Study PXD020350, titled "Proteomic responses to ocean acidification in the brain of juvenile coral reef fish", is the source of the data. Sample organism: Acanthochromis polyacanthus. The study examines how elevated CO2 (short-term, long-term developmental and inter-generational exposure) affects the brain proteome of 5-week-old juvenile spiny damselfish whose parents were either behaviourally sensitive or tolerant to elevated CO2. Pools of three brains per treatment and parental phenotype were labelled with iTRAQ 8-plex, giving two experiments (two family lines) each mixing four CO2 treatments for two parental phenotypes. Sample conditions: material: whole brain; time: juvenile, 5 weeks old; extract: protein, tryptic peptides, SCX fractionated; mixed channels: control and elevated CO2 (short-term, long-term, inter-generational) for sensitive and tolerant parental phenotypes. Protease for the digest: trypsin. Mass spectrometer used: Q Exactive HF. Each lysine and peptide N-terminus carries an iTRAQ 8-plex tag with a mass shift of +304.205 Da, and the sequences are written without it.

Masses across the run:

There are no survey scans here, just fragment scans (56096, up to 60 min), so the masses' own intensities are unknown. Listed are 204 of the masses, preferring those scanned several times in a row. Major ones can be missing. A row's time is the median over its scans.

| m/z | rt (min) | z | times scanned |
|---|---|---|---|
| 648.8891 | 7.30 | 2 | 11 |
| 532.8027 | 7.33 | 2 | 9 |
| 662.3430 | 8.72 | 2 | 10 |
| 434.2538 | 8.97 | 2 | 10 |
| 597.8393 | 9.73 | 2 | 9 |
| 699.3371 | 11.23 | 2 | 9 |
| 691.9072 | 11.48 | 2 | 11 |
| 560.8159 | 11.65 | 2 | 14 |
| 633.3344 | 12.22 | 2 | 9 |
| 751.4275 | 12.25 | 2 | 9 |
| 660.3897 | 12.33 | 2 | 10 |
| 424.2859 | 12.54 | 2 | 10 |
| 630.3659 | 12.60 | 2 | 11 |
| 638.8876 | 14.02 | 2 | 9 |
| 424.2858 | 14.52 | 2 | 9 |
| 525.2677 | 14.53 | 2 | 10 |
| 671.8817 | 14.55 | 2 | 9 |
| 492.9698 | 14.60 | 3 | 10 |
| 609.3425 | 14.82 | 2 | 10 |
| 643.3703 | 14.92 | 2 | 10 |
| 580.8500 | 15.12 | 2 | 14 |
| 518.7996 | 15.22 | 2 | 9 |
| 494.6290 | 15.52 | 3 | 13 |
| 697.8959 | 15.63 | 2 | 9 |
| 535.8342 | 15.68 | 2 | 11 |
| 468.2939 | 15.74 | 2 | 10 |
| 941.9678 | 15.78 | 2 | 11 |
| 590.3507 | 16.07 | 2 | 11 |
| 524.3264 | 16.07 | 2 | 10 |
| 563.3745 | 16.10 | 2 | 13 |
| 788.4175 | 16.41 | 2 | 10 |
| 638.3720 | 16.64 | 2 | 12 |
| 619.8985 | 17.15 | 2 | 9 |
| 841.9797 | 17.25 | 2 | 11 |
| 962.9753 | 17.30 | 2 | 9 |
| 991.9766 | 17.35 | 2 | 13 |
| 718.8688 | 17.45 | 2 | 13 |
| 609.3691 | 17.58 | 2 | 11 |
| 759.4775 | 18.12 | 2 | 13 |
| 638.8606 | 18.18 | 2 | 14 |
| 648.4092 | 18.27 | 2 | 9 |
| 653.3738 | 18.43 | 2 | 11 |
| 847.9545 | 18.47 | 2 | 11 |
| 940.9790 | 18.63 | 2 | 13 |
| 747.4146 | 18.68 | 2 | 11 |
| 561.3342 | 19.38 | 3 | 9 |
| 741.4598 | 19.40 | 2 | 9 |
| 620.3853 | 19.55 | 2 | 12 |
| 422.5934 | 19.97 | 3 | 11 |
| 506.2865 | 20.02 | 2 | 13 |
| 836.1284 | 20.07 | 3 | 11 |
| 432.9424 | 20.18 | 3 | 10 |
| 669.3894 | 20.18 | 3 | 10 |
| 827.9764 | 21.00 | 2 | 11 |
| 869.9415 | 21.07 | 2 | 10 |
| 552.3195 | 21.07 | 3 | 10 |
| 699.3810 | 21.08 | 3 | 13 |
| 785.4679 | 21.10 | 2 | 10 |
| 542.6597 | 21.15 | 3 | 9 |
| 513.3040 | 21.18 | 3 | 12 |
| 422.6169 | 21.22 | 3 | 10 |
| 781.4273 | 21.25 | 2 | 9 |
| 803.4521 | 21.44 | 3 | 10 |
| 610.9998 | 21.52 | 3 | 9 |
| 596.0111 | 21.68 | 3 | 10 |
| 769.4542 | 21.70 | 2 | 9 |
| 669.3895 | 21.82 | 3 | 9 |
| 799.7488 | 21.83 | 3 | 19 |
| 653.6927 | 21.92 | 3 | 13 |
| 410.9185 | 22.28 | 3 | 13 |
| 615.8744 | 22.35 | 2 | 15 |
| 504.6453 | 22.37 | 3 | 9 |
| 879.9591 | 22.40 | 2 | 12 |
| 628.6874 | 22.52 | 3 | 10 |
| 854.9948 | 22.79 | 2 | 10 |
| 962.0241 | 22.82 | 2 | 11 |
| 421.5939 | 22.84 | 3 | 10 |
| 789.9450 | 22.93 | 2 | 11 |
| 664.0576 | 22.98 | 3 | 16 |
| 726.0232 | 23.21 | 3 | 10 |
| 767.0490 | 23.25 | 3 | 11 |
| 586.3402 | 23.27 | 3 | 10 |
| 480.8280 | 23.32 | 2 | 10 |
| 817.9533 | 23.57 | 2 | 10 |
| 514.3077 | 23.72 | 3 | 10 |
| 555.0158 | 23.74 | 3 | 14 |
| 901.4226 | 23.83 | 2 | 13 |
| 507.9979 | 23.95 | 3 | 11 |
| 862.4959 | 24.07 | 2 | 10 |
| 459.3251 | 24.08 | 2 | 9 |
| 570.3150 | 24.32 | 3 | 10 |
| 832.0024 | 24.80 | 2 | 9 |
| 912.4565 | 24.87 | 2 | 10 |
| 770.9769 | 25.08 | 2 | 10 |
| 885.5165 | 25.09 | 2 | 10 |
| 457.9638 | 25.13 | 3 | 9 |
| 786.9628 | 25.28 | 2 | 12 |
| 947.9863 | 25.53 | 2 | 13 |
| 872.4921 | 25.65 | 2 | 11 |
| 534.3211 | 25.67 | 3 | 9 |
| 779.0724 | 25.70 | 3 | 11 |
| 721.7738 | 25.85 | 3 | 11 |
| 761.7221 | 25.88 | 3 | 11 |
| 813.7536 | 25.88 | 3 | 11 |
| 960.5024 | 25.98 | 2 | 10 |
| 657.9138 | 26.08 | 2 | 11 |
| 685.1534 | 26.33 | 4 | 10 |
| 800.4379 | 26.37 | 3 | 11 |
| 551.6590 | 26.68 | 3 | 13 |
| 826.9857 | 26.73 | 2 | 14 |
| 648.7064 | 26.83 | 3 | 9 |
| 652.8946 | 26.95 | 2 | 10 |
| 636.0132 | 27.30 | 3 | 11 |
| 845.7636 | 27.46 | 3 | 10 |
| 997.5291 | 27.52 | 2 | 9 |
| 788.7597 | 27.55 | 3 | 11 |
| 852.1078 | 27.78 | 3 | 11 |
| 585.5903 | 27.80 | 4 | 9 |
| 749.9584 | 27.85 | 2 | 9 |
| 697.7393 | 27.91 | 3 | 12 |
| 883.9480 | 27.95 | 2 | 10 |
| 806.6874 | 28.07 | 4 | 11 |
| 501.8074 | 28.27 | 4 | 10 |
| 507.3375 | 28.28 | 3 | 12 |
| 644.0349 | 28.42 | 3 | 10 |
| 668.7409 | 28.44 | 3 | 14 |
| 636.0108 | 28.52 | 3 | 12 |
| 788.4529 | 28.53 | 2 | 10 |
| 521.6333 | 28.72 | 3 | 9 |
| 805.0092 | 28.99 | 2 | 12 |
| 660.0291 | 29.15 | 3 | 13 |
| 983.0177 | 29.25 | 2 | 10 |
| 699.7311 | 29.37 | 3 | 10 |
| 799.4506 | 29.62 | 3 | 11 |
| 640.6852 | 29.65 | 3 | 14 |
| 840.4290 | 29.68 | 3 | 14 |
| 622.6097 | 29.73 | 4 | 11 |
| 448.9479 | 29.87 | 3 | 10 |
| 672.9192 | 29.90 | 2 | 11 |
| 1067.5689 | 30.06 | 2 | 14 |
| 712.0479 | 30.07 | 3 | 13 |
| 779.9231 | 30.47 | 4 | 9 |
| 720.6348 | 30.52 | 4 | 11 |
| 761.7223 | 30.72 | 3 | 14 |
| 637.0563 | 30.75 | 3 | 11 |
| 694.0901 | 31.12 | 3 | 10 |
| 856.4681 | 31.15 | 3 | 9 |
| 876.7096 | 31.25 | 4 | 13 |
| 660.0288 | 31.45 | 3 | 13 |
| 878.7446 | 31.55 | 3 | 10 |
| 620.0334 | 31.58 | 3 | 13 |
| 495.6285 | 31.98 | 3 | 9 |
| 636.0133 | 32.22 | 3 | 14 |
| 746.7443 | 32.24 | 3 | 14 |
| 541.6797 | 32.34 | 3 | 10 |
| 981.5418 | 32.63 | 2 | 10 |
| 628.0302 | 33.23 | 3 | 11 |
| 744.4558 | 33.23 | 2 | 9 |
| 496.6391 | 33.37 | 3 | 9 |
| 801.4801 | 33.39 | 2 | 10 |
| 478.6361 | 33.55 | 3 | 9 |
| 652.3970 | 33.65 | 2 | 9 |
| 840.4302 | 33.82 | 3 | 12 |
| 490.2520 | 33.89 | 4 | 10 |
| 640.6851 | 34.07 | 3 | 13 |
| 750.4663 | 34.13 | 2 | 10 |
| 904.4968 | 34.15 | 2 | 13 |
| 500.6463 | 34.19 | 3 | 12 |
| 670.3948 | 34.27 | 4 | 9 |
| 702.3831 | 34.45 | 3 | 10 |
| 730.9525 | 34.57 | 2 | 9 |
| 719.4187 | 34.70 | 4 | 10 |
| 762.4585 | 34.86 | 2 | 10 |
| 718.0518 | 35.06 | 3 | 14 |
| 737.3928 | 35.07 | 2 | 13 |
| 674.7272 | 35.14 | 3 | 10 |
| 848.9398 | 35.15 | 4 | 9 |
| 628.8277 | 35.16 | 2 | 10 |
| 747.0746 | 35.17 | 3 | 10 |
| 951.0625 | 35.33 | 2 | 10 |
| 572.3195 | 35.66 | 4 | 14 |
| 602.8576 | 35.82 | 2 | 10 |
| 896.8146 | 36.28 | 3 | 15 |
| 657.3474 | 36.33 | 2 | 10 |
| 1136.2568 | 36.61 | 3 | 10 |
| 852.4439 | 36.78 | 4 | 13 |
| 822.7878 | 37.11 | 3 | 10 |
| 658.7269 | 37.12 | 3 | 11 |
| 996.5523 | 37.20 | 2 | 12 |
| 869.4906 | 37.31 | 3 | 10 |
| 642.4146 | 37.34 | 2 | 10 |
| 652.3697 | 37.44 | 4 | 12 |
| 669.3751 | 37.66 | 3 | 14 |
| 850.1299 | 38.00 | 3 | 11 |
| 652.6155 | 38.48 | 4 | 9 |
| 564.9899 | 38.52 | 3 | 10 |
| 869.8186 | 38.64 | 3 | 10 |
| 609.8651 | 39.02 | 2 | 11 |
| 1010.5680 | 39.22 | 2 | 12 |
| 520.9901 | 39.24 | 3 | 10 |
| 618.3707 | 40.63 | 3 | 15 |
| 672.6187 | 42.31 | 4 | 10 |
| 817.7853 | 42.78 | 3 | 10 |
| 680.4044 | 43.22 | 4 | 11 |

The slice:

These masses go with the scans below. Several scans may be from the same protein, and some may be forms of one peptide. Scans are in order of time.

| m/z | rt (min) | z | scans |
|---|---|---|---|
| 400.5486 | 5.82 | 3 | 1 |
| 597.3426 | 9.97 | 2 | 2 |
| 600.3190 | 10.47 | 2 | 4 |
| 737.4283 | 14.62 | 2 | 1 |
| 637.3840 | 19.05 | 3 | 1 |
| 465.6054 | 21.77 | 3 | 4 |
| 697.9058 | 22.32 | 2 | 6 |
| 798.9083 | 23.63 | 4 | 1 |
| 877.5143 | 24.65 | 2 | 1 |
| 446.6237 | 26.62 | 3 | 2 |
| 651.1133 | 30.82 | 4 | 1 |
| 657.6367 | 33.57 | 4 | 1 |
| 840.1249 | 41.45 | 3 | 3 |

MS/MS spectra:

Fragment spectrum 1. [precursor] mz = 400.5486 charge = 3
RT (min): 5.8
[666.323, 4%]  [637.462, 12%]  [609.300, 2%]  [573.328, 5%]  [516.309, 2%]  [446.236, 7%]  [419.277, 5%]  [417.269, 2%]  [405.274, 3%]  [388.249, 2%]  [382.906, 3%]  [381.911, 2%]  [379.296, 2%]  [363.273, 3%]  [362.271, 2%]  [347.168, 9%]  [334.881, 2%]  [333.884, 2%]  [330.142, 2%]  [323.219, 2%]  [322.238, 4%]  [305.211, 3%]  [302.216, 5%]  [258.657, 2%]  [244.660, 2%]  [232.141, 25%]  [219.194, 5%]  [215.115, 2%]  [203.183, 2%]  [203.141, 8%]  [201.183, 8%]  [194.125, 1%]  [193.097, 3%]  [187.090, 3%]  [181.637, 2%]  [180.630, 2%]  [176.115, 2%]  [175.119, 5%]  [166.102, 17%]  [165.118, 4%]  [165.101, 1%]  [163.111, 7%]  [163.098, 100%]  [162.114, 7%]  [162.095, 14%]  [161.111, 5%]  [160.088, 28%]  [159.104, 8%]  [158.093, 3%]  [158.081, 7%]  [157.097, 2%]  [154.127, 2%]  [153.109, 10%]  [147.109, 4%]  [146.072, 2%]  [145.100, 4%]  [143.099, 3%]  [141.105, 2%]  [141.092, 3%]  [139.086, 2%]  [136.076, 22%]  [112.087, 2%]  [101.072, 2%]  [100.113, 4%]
Peak assignments: 101.07 is Q immonium | 112.09 is R-17 immonium | 136.08 is Y immonium | 158.09 is y1-17 | 175.12 is y1 | 215.12 is y2-17 | 232.14 is y2 | 305.21 is whole tag | 330.14 is y3-17 | 347.17 is y3 | 446.24 is y4 | 516.31 is b2-18 | 573.33 is b3-18 | 609.30 is y5 | 666.32 is y6
Assignment: TQGYVDGR
Certainty: 0.99
Other possibilities: none
From: Succinate-semialdehyde dehydrogenase (A0A3Q1EYE5)

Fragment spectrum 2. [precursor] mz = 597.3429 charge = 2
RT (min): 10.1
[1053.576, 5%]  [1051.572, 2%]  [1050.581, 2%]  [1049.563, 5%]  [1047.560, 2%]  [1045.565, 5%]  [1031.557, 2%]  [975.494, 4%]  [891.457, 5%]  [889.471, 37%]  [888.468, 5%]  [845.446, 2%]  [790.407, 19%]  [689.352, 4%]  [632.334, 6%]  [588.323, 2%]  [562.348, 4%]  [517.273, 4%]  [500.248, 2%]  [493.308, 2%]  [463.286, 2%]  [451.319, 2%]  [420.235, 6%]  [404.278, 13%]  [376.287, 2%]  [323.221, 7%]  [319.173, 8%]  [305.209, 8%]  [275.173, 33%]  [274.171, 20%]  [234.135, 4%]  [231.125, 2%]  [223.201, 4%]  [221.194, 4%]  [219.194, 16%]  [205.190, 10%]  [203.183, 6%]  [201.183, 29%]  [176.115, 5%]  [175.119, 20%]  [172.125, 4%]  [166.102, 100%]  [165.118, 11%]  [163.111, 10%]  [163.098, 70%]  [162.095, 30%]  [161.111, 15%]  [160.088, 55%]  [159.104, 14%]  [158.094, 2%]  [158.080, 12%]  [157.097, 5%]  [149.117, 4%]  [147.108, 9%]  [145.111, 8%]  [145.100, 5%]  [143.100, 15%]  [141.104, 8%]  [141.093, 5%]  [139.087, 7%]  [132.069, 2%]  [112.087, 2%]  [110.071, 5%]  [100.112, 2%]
Peak assignments: 112.09 is R-17 immonium | 158.09 is y1-17 | 175.12 is y1 | 376.29 is a1 | 404.28 is b1 | 500.25 is y5-17 | 517.27 is y5 | 689.35 is y7 | 790.41 is y8
Assignment: VTTAPSTGR
Certainty: 0.70
Other possibilities: none
From: Flocculation protein FLO11-like (A0A3Q1GX00), if the peptide is right

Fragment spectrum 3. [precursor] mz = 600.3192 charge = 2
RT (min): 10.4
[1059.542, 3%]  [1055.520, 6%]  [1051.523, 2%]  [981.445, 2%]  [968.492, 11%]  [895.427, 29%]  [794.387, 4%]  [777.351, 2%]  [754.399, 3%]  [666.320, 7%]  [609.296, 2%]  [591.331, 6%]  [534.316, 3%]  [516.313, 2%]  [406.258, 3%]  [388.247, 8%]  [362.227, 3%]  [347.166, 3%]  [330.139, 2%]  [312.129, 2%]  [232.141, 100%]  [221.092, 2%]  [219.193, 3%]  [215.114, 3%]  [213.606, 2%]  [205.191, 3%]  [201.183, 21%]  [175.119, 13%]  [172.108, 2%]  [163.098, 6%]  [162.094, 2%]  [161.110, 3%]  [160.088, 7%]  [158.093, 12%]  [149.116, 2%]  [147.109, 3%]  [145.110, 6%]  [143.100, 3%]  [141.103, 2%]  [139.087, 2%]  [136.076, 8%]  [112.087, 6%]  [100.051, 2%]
Same neutral mass as scan 1, in a different charge state, but 5 min later. Shared peaks include that scan's y1, y2, y3, y5 and y6.
Peak assignments: 112.09 is R-17 immonium | 136.08 is Y immonium | 158.09 is y1-17 | 175.12 is y1 | 215.11 is y2-17 | 221.09 is internal-GY | 232.14 is y2 | 330.14 is y3-17 | 347.17 is y3 | 406.26 is b1 | 516.31 is b2-18 | 534.32 is b2 | 591.33 is b3 | 609.30 is y5 | 666.32 is y6 | 754.40 is b4 | 777.35 is y7-17 | 968.49 is b6
Assignment: TQGYVDGR
Certainty: 0.99
Other possibilities: none
From: Succinate-semialdehyde dehydrogenase (A0A3Q1EYE5)

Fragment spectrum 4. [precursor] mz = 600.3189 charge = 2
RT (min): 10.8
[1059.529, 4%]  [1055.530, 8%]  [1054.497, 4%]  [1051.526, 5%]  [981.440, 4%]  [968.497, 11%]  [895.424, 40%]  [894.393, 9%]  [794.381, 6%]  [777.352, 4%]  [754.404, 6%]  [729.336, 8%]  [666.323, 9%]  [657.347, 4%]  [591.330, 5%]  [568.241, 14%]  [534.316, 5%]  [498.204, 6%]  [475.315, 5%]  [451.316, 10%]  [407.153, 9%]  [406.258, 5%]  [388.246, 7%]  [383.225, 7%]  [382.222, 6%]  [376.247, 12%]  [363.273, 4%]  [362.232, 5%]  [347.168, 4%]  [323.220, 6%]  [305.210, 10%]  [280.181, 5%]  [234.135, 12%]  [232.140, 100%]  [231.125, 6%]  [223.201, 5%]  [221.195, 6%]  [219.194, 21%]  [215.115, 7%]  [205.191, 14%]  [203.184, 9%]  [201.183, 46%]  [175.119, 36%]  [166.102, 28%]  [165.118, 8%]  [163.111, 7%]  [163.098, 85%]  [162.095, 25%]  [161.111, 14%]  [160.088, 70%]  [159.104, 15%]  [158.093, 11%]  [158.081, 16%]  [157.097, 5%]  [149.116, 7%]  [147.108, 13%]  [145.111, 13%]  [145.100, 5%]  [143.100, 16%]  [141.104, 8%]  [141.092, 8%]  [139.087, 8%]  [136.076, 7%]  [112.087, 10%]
The same precursor as scan 3 and at about the same time. The peaks in common include scan 3's b1, b2, b4, b6, y1, y2, y3 and y6.
Peak assignments: 112.09 is R-17 immonium | 136.08 is Y immonium | 158.09 is y1-17 | 175.12 is y1 | 215.12 is y2-17 | 232.14 is y2 | 305.21 is whole tag | 347.17 is y3 | 406.26 is b1 | 534.32 is b2 | 666.32 is y6 | 754.40 is b4 | 777.35 is y7-17 | 794.38 is y7 | 968.50 is b6
Assignment: TQGYVDGR
Certainty: 0.99
Other possibilities: none
From: Succinate-semialdehyde dehydrogenase (A0A3Q1EYE5)

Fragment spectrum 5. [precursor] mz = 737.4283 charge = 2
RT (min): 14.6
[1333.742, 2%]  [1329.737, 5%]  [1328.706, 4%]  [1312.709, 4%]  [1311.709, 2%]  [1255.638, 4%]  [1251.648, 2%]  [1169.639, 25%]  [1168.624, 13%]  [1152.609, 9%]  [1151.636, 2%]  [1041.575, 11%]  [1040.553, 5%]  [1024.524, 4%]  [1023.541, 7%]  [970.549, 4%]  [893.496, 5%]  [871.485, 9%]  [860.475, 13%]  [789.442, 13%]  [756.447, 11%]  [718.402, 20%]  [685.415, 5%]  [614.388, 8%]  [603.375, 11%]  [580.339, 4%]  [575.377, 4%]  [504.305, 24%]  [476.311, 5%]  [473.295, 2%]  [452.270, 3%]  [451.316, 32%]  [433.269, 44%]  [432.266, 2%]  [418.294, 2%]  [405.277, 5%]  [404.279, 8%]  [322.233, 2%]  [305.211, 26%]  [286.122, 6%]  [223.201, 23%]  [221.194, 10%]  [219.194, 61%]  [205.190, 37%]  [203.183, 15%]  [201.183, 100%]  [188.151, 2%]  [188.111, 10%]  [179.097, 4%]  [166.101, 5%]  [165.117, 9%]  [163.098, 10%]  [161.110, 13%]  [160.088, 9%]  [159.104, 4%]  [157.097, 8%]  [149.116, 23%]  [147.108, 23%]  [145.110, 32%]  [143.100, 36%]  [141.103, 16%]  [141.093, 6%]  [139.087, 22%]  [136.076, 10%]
Peak assignments: 136.08 is Y immonium | 305.21 is whole tag | 405.28 is a1 | 433.27 is b1 | 451.32 is y1 | 476.31 is a2 | 504.31 is b2 | 575.38 is a3 | 603.38 is b3 | 614.39 is y2 | 685.42 is y3 | 718.40 is b4 | 756.45 is y4 | 789.44 is b5 | 860.48 is b6 | 871.49 is y5 | 970.55 is y6 | 1023.54 is b7 | 1041.58 is y7
Assignment: QAVDAAYK
Certainty: 0.99
Other possibilities: none
From: Succinate-semialdehyde dehydrogenase (A0A3Q1EYE5)

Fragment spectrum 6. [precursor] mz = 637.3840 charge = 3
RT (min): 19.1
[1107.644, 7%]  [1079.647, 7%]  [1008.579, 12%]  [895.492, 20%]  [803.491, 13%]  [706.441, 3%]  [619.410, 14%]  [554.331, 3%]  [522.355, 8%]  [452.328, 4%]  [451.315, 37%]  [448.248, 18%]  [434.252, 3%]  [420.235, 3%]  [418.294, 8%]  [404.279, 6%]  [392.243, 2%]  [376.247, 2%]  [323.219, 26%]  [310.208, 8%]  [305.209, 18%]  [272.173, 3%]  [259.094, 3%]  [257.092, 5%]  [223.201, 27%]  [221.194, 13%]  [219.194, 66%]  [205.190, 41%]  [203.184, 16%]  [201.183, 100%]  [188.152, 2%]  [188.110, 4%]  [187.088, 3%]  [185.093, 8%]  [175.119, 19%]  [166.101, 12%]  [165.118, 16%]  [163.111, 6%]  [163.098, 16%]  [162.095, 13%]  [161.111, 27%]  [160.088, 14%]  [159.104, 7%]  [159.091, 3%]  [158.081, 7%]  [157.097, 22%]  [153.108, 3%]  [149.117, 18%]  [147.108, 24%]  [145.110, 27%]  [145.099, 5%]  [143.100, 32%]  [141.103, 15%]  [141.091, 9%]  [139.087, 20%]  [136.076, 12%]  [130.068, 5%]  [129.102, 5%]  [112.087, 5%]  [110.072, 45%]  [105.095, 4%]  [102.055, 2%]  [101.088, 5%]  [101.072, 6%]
Peak assignments: 112.09 is R-17 immonium | 136.08 is Y immonium | 310.21 is y3^2 | 448.25 is b5^2 | 451.32 is y1 | 522.36 is y2 | 554.33 is b7^2 | 619.41 is y3 | 706.44 is y4 | 803.49 is y5 | 895.49 is b5 | 1008.58 is b6 | 1079.65 is a7 | 1107.64 is b7
Assignment: RVYGDIVPSPAK
Certainty: 0.99
Other possibilities: none
From: Succinate-semialdehyde dehydrogenase (A0A3Q1EYE5)

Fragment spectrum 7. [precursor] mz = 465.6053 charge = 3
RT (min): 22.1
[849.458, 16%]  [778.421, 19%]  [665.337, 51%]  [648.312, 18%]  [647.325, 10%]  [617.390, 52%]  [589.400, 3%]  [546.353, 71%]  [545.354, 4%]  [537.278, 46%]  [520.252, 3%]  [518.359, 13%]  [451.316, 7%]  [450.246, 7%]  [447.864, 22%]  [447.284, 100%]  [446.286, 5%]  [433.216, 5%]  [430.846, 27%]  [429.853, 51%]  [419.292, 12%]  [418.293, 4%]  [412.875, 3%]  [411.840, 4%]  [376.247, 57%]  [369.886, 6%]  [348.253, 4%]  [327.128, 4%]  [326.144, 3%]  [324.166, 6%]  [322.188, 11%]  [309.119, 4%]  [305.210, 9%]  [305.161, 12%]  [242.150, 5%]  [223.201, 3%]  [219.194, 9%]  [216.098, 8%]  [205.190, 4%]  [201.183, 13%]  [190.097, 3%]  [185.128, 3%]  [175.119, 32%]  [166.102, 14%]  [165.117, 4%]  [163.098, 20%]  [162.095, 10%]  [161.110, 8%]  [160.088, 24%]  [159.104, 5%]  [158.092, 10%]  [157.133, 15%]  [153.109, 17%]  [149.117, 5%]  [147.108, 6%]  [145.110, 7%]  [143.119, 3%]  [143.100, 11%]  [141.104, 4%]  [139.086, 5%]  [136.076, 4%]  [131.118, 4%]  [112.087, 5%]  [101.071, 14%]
Peak assignments: 101.07 is Q immonium | 112.09 is R-17 immonium | 157.13 is internal-AI-28 | 158.09 is y1-17 | 175.12 is y1 | 185.13 is internal-AI | 216.10 is internal-QS | 242.15 is internal-IQ | 305.16 is y2-17 | 305.21 is whole tag | 322.19 is y2 | 324.17 is y5-18^2 | 348.25 is a1 | 376.25 is b1 | 419.29 is a2 | 433.22 is y3-17 | 447.28 is b2 | 450.25 is y3 | 518.36 is a3 | 520.25 is y4-17 | 537.28 is y4 | 546.35 is b3 | 589.40 is a4 | 617.39 is b4 | 647.33 is y5-18 | 648.31 is y5-17 | 665.34 is y5 | 778.42 is y6 | 849.46 is y7
Assignment: AAVAIQSQFR
Certainty: 0.99
Other possibilities: none
From: Purkinje cell protein 4-like (A0A3Q1GWE6)

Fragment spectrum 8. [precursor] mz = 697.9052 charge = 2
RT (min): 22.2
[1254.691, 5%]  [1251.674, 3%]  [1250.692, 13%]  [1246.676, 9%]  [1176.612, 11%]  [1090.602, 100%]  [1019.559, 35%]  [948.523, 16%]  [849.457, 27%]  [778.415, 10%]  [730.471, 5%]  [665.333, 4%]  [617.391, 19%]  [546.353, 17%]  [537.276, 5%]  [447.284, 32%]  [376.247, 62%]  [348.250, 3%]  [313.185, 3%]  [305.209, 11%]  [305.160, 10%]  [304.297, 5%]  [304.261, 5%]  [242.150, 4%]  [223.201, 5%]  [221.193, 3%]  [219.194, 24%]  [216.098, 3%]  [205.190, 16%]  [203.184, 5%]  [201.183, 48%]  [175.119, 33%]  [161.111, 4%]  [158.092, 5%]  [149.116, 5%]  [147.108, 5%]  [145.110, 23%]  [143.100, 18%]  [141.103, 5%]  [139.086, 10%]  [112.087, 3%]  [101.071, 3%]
Same neutral mass as scan 7, in a different charge state and at about the same time. Shared peaks include that scan's b2, b3, b4, y1, y4, y5, y6 and y7.
Peak assignments: 101.07 is Q immonium | 112.09 is R-17 immonium | 158.09 is y1-17 | 175.12 is y1 | 216.10 is internal-QS | 242.15 is internal-IQ | 305.16 is y2-17 | 305.21 is whole tag | 313.19 is internal-AIQ | 348.25 is a1 | 376.25 is b1 | 447.28 is b2 | 537.28 is y4 | 546.35 is b3 | 617.39 is b4 | 665.33 is y5 | 730.47 is b5 | 778.42 is y6 | 849.46 is y7 | 948.52 is y8 | 1019.56 is y9
Assignment: AAVAIQSQFR
Certainty: 0.99
Other possibilities: none
From: Purkinje cell protein 4-like (A0A3Q1GWE6)

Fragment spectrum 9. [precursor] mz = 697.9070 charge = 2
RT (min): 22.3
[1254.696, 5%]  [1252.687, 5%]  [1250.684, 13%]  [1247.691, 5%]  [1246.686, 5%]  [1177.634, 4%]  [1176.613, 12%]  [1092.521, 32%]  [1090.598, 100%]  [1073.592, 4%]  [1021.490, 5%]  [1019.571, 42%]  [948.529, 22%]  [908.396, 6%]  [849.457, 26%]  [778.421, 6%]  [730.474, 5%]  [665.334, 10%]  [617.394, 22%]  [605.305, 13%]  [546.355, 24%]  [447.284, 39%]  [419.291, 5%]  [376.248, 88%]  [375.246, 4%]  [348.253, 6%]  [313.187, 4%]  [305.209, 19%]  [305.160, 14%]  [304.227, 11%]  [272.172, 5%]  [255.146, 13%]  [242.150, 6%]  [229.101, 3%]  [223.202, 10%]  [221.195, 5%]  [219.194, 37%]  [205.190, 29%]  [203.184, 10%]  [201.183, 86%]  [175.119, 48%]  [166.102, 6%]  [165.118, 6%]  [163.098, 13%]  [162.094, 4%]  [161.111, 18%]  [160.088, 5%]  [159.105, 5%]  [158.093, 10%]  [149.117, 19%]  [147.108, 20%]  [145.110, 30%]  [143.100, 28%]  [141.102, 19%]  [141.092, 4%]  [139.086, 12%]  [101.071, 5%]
The same precursor as scan 8 and at about the same time. The peaks in common include that scan's b4, b5, y1, y5, y6, y7, y8 and y9.
Peak assignments: 101.07 is Q immonium | 158.09 is y1-17 | 175.12 is y1 | 242.15 is internal-AVA | 305.16 is y2-17 | 313.19 is internal-AIQ | 348.25 is a1 | 376.25 is b1 | 419.29 is a2 | 447.28 is b2 | 546.36 is b3 | 617.39 is b4 | 665.33 is y5 | 730.47 is b5 | 778.42 is y6 | 849.46 is y7 | 948.53 is y8 | 1019.57 is y9
Assignment: AAVAIQSQFR
Certainty: 0.99
Other possibilities: none
From: Purkinje cell protein 4-like (A0A3Q1GWE6)

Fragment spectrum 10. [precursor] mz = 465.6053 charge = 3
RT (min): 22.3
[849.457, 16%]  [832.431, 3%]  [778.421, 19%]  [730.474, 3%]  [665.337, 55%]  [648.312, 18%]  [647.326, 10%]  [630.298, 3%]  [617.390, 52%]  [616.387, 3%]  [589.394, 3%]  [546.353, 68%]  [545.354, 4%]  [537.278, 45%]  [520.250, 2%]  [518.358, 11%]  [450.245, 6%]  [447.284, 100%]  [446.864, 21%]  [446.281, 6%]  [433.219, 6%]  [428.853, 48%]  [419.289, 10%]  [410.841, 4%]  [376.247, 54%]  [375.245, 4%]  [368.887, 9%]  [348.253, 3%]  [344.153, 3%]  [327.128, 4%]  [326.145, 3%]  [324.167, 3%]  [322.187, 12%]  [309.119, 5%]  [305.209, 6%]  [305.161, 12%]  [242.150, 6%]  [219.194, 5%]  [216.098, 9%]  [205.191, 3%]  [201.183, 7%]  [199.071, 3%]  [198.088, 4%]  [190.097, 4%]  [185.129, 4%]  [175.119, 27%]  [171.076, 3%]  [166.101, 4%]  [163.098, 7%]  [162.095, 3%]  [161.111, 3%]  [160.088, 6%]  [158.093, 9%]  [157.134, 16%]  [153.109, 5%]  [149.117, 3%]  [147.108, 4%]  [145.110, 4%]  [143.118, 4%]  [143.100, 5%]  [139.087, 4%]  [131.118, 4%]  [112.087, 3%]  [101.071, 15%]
Same precursor as scan 7 and at about the same time. Shared peaks include that scan's b4, y1, y2, y3, y4, y5, y6 and y7.
Peak assignments: 101.07 is Q immonium | 112.09 is R-17 immonium | 157.13 is internal-AI-28 | 158.09 is y1-17 | 175.12 is y1 | 185.13 is internal-AI | 198.09 is internal-QS-18 | 216.10 is internal-QS | 242.15 is internal-IQ | 305.16 is y2-17 | 322.19 is y2 | 324.17 is y5-18^2 | 326.15 is internal-QSQ-18 | 344.15 is internal-QSQ | 348.25 is a1 | 376.25 is b1 | 419.29 is a2 | 433.22 is y3-17 | 447.28 is b2 | 450.25 is y3 | 518.36 is a3 | 520.25 is y4-17 | 537.28 is y4 | 546.35 is b3 | 589.39 is a4 | 617.39 is b4 | 647.33 is y5-18 | 648.31 is y5-17 | 665.34 is y5 | 730.47 is b5 | 778.42 is y6 | 832.43 is y7-17 | 849.46 is y7
Assignment: AAVAIQSQFR
Certainty: 0.99
Other possibilities: none
From: Purkinje cell protein 4-like (A0A3Q1GWE6)

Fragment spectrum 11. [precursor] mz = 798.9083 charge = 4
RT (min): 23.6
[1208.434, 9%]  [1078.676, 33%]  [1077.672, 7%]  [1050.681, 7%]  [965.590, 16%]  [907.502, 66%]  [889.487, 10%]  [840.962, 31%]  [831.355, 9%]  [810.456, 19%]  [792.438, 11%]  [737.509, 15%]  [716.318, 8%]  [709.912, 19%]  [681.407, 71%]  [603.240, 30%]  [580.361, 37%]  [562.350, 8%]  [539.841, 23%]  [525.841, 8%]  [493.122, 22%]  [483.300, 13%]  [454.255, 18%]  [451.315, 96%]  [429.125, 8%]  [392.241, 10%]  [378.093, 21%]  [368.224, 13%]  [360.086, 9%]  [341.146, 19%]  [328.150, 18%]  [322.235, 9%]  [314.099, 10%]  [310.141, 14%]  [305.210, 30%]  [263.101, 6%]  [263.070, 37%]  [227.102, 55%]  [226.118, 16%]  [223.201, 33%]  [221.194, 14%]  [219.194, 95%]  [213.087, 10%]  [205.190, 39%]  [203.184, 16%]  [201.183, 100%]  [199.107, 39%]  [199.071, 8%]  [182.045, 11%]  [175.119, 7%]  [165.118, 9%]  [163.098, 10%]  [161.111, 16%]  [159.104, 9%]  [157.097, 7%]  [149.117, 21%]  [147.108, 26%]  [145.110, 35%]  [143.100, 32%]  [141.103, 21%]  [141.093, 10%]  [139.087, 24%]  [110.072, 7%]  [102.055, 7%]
Peak assignments: 102.06 is E immonium | 305.21 is whole tag | 310.14 is internal-PET-18 | 328.15 is internal-PET | 341.15 is internal-PQD | 378.09 is internal-DM[Oxidation]D | 451.32 is y1 | 454.26 is y5^2 | 483.30 is b3^2 | 493.12 is internal-DM[Oxidation]DD | 539.84 is b4^2 | 562.35 is y2-18 | 580.36 is y2 | 603.24 is internal-PQDFD | 681.41 is y3 | 709.91 is b7^2 | 716.32 is internal-PQDFDI | 737.51 is b1 | 792.44 is y4-18 | 810.46 is y4 | 840.96 is b9^2 | 889.49 is y5-18 | 907.50 is y5 | 965.59 is b3 | 1050.68 is a4 | 1078.68 is b4
Assignment: KNNLPQDFDIDM[Oxidation]DDPETEK
Certainty: 0.99
Other possibilities: none
From: Purkinje cell protein 4-like (A0A3Q1GWE6)

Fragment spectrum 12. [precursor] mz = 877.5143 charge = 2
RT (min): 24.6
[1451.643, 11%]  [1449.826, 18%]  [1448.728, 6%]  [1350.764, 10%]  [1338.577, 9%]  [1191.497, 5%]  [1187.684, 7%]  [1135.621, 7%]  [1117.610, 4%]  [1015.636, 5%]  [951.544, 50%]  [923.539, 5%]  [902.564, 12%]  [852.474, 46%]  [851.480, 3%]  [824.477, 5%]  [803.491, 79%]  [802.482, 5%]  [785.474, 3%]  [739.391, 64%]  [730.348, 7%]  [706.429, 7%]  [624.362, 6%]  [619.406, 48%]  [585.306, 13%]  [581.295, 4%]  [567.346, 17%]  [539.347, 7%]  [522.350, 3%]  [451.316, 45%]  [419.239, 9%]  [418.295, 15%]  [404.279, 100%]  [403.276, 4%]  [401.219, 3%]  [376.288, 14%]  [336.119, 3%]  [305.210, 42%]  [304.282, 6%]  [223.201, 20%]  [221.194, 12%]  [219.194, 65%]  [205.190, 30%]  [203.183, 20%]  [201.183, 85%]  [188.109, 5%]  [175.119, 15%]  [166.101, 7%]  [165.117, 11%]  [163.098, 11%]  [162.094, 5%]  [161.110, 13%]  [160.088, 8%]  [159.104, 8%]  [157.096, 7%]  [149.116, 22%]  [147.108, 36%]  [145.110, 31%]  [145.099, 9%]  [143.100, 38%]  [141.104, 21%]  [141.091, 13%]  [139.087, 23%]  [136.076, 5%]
Compared with scan 6, this peptide measures about 156.12 Da lighter. Recurring here: that scan's y1, y2, y3, y4 and y5. Moved by the same mass: that scan's b5 to 739.39 (b4 here), b6 to 852.47 (b5 here), b7 to 951.54 (b6 here).
Peak assignments: 136.08 is Y immonium | 305.21 is whole tag | 336.12 is internal-YGD | 376.29 is a1 | 404.28 is b1 | 451.32 is y1 | 522.35 is y2 | 539.35 is a2 | 567.35 is b2 | 619.41 is y3 | 624.36 is b3 | 706.43 is y4 | 739.39 is b4 | 785.47 is y5-18 | 803.49 is y5 | 824.48 is a5 | 852.47 is b5 | 902.56 is y6 | 951.54 is b6 | 1015.64 is y7 | 1117.61 is b8-18 | 1135.62 is b8 | 1187.68 is y9 | 1350.76 is y10
Assignment: VYGDIVPSPAK
Certainty: 0.99
Other possibilities: none
From: Succinate-semialdehyde dehydrogenase (A0A3Q1EYE5)

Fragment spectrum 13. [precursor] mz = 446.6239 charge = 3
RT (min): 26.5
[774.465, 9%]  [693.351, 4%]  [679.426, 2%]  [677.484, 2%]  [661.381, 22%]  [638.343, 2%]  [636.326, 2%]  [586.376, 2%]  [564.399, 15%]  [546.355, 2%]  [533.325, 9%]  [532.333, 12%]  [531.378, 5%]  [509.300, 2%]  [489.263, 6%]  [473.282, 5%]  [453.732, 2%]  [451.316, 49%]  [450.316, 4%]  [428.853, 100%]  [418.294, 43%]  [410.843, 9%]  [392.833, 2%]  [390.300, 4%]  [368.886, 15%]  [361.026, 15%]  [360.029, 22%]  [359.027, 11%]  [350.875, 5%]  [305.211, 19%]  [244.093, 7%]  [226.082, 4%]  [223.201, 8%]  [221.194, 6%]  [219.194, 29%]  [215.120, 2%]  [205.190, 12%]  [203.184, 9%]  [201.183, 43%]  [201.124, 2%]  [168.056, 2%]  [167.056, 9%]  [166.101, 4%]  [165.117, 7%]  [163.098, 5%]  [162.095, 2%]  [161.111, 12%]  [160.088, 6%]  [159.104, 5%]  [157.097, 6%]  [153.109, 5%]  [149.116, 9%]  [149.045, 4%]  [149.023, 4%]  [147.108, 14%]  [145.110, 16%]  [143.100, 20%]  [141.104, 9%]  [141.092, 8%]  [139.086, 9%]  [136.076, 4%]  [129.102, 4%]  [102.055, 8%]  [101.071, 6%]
Peak assignments: 305.21 is whole tag | 451.32 is y1 | 546.36 is b3 | 564.40 is y2 | 661.38 is b4 | 677.48 is y3 | 774.47 is b5
Assignment: ALGDLIK
Certainty: 0.45
Other possibilities: ALGDLLK (prob. 0.45)
Leucine and isoleucine cannot be told apart here.
From: Multiple EGF-like-domains 8 (A0A3Q1F4C3)

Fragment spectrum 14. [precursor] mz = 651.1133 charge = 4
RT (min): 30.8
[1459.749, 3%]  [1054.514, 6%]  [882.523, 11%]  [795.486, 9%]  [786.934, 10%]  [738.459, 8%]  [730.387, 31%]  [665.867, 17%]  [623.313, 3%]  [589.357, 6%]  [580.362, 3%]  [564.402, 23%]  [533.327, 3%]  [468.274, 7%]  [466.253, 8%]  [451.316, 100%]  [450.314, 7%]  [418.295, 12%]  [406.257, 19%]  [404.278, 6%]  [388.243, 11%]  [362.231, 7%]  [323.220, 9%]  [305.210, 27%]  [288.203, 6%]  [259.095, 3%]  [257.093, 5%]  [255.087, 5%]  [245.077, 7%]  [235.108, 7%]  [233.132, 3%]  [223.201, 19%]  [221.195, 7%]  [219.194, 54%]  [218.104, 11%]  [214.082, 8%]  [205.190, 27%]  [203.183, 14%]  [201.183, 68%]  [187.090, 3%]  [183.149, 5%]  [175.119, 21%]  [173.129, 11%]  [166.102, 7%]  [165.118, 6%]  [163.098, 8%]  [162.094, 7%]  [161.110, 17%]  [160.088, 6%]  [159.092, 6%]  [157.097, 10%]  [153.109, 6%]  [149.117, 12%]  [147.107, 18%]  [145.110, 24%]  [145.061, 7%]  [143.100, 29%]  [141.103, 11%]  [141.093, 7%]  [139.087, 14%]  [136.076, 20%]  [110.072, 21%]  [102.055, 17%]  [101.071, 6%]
Peak assignments: 101.07 is Q immonium | 102.06 is E immonium | 305.21 is whole tag | 406.26 is b1 | 451.32 is y1 | 564.40 is y2 | 665.87 is b9^2 | 730.39 is b10^2 | 738.46 is y4 | 786.93 is b11^2 | 795.49 is y5 | 882.52 is y6 | 1459.75 is b10
Assignment: TPIRQDSLDELFSGSSLK
Certainty: 0.99
Other possibilities: none
From: m7GpppX diphosphatase (A0A3Q1F615)

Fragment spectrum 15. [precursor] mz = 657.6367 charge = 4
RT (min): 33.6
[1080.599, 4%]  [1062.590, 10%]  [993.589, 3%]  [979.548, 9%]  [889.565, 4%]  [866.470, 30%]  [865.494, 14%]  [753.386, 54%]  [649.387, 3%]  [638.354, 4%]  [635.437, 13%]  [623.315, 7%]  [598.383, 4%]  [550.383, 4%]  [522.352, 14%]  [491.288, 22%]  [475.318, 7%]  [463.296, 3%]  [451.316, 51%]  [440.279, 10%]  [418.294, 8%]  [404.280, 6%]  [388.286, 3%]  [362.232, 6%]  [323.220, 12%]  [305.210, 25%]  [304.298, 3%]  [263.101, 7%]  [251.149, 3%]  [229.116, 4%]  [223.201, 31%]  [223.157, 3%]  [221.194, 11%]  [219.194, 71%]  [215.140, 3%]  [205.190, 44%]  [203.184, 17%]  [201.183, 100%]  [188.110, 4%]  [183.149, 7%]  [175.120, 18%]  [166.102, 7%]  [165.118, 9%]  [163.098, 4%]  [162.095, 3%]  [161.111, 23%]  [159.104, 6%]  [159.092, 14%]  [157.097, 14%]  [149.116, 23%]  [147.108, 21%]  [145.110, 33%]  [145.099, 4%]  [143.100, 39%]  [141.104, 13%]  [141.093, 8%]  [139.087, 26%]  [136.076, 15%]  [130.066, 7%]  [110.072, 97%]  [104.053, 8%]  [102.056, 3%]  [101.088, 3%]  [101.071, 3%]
Peak assignments: 110.07 is H immonium | 159.09 is W immonium | 305.21 is whole tag | 451.32 is y1 | 463.30 is a1 | 491.29 is b1 | 522.35 is y2 | 635.44 is y3 | 638.35 is b2 | 753.39 is b3 | 865.49 is y5 | 866.47 is b4 | 979.55 is b5 | 1062.59 is b6-18 | 1080.60 is b6
Assignment: WFDLLTLHKDDLAK
Certainty: 0.99
Other possibilities: none
From: Succinate-semialdehyde dehydrogenase (A0A3Q1EYE5)

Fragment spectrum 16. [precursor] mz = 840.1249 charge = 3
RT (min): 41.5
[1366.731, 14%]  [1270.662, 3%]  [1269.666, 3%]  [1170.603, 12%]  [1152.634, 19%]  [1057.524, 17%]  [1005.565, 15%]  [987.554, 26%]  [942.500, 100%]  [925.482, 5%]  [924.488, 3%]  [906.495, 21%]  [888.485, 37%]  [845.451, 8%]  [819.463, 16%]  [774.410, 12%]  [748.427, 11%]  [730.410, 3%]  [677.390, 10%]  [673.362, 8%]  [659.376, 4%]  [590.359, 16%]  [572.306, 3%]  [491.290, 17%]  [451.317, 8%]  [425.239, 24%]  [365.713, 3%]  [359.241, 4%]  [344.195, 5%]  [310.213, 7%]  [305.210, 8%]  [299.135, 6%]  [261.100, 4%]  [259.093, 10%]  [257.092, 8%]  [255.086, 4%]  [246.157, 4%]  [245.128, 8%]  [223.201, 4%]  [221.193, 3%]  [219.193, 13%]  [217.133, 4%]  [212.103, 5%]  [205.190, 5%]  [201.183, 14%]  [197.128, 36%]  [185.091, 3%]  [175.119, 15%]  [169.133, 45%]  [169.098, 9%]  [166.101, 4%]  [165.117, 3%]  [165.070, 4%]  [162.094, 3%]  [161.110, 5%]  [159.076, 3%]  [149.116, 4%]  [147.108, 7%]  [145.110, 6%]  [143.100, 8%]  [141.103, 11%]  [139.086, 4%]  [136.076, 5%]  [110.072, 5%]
Peak assignments: 141.10 is internal-PA-28 | 159.08 is internal-SA | 169.10 is internal-PA | 169.13 is internal-PV-28 | 175.12 is y1 | 197.13 is internal-PV | 217.13 is internal-FP-28 | 245.13 is internal-FP | 246.16 is y2 | 305.21 is whole tag | 310.21 is internal-PVL | 344.20 is internal-VFP | 359.24 is y3 | 425.24 is internal-PVLD | 491.29 is b1 | 590.36 is b2 | 659.38 is b3-18 | 673.36 is y6 | 677.39 is b3 | 730.41 is b4-18 | 748.43 is b4 | 774.41 is y7 | 819.46 is b5 | 845.45 is y8 | 888.49 is b6-18 | 906.50 is b6 | 924.49 is y9-18 | 942.50 is y9 | 987.55 is b7-18 | 1005.57 is b7 | 1057.52 is y10 | 1152.63 is b8 | 1170.60 is y11 | 1269.67 is y12 | 1270.66 is y12 M+1 | 1366.73 is y13
Assignment: WVSAASVFPVLDPATGQEIAR
Certainty: 0.99
Other possibilities: none
From: Succinate-semialdehyde dehydrogenase (A0A3Q1EYE5)

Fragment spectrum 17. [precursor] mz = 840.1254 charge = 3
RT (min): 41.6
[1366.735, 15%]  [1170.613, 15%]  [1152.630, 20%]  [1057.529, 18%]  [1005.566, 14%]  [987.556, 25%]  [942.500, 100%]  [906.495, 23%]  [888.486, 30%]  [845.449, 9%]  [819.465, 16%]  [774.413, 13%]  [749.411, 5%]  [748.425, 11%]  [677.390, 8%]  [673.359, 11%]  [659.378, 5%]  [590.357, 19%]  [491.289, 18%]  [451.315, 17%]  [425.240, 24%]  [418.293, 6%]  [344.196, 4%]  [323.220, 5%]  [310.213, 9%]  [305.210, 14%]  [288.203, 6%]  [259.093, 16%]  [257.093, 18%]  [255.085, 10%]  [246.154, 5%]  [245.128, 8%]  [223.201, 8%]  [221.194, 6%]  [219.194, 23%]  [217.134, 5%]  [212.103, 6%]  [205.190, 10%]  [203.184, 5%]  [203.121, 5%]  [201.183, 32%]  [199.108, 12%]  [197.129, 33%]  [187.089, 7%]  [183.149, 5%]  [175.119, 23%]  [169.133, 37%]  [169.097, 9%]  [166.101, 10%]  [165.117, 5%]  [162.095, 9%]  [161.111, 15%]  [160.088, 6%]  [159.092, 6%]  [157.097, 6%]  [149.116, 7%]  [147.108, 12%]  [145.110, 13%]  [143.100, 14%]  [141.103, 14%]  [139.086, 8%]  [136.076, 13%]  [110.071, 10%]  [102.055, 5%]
Same precursor as scan 16 and at about the same time. Recurring here: scan 16's y2, y6, y7, y8, y9, y10, y11 and y13.
Peak assignments: 102.06 is E immonium | 141.10 is internal-PA-28 | 159.09 is W immonium | 169.10 is internal-PA | 169.13 is internal-PV-28 | 175.12 is y1 | 197.13 is internal-PV | 217.13 is internal-FP-28 | 245.13 is internal-FP | 246.15 is y2 | 305.21 is whole tag | 310.21 is internal-PVL | 344.20 is internal-VFP | 425.24 is internal-PVLD | 491.29 is b1 | 590.36 is b2 | 659.38 is b3-18 | 673.36 is y6 | 677.39 is b3 | 748.43 is b4 | 774.41 is y7 | 819.47 is b5 | 845.45 is y8 | 888.49 is b6-18 | 906.50 is b6 | 942.50 is y9 | 987.56 is b7-18 | 1005.57 is b7 | 1057.53 is y10 | 1152.63 is b8 | 1170.61 is y11 | 1366.74 is y13
Assignment: WVSAASVFPVLDPATGQEIAR
Certainty: 0.99
Other possibilities: none
From: Succinate-semialdehyde dehydrogenase (A0A3Q1EYE5)

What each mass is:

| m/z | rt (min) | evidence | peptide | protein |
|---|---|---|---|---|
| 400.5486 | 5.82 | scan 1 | TQGYVDGR | Succinate-semialdehyde dehydrogenase (A0A3Q1EYE5) |
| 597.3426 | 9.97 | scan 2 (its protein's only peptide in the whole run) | VTTAPSTGR (uncertain) | Flocculation protein FLO11-like (A0A3Q1GX00), if the peptide is right (rests on one peptide) |
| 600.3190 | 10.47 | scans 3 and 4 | TQGYVDGR | Succinate-semialdehyde dehydrogenase (A0A3Q1EYE5) |
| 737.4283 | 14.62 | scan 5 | QAVDAAYK | Succinate-semialdehyde dehydrogenase (A0A3Q1EYE5) |
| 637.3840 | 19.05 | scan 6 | RVYGDIVPSPAK | Succinate-semialdehyde dehydrogenase (A0A3Q1EYE5) |
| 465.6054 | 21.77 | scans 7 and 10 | AAVAIQSQFR | Purkinje cell protein 4-like (A0A3Q1GWE6) |
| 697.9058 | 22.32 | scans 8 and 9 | AAVAIQSQFR | Purkinje cell protein 4-like (A0A3Q1GWE6) |
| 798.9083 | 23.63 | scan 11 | KNNLPQDFDIDM[Oxidation]DDPETEK | Purkinje cell protein 4-like (A0A3Q1GWE6) |
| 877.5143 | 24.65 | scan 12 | VYGDIVPSPAK | Succinate-semialdehyde dehydrogenase (A0A3Q1EYE5) |
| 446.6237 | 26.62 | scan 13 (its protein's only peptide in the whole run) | ALGDLIK (I or L uncertain) | Multiple EGF-like-domains 8 (A0A3Q1F4C3) (rests on one peptide) |
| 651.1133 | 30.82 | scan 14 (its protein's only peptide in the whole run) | TPIRQDSLDELFSGSSLK | m7GpppX diphosphatase (A0A3Q1F615) (rests on one peptide) |
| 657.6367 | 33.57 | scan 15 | WFDLLTLHKDDLAK | Succinate-semialdehyde dehydrogenase (A0A3Q1EYE5) |
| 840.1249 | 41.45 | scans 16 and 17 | WVSAASVFPVLDPATGQEIAR | Succinate-semialdehyde dehydrogenase (A0A3Q1EYE5) |

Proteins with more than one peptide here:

- Scans 1, 3, 4, 5, 6, 12, 15, 16 and 17: 6 peptides of Succinate-semialdehyde dehydrogenase (A0A3Q1EYE5). These scans cover residues 16-44, 55-62, 82-95 and 128-139 of its 490 residues.
- Scans 7, 8, 9, 10 and 11: 2 peptides of Purkinje cell protein 4-like (A0A3Q1GWE6). These scans cover residues 35-63 of its 74 residues.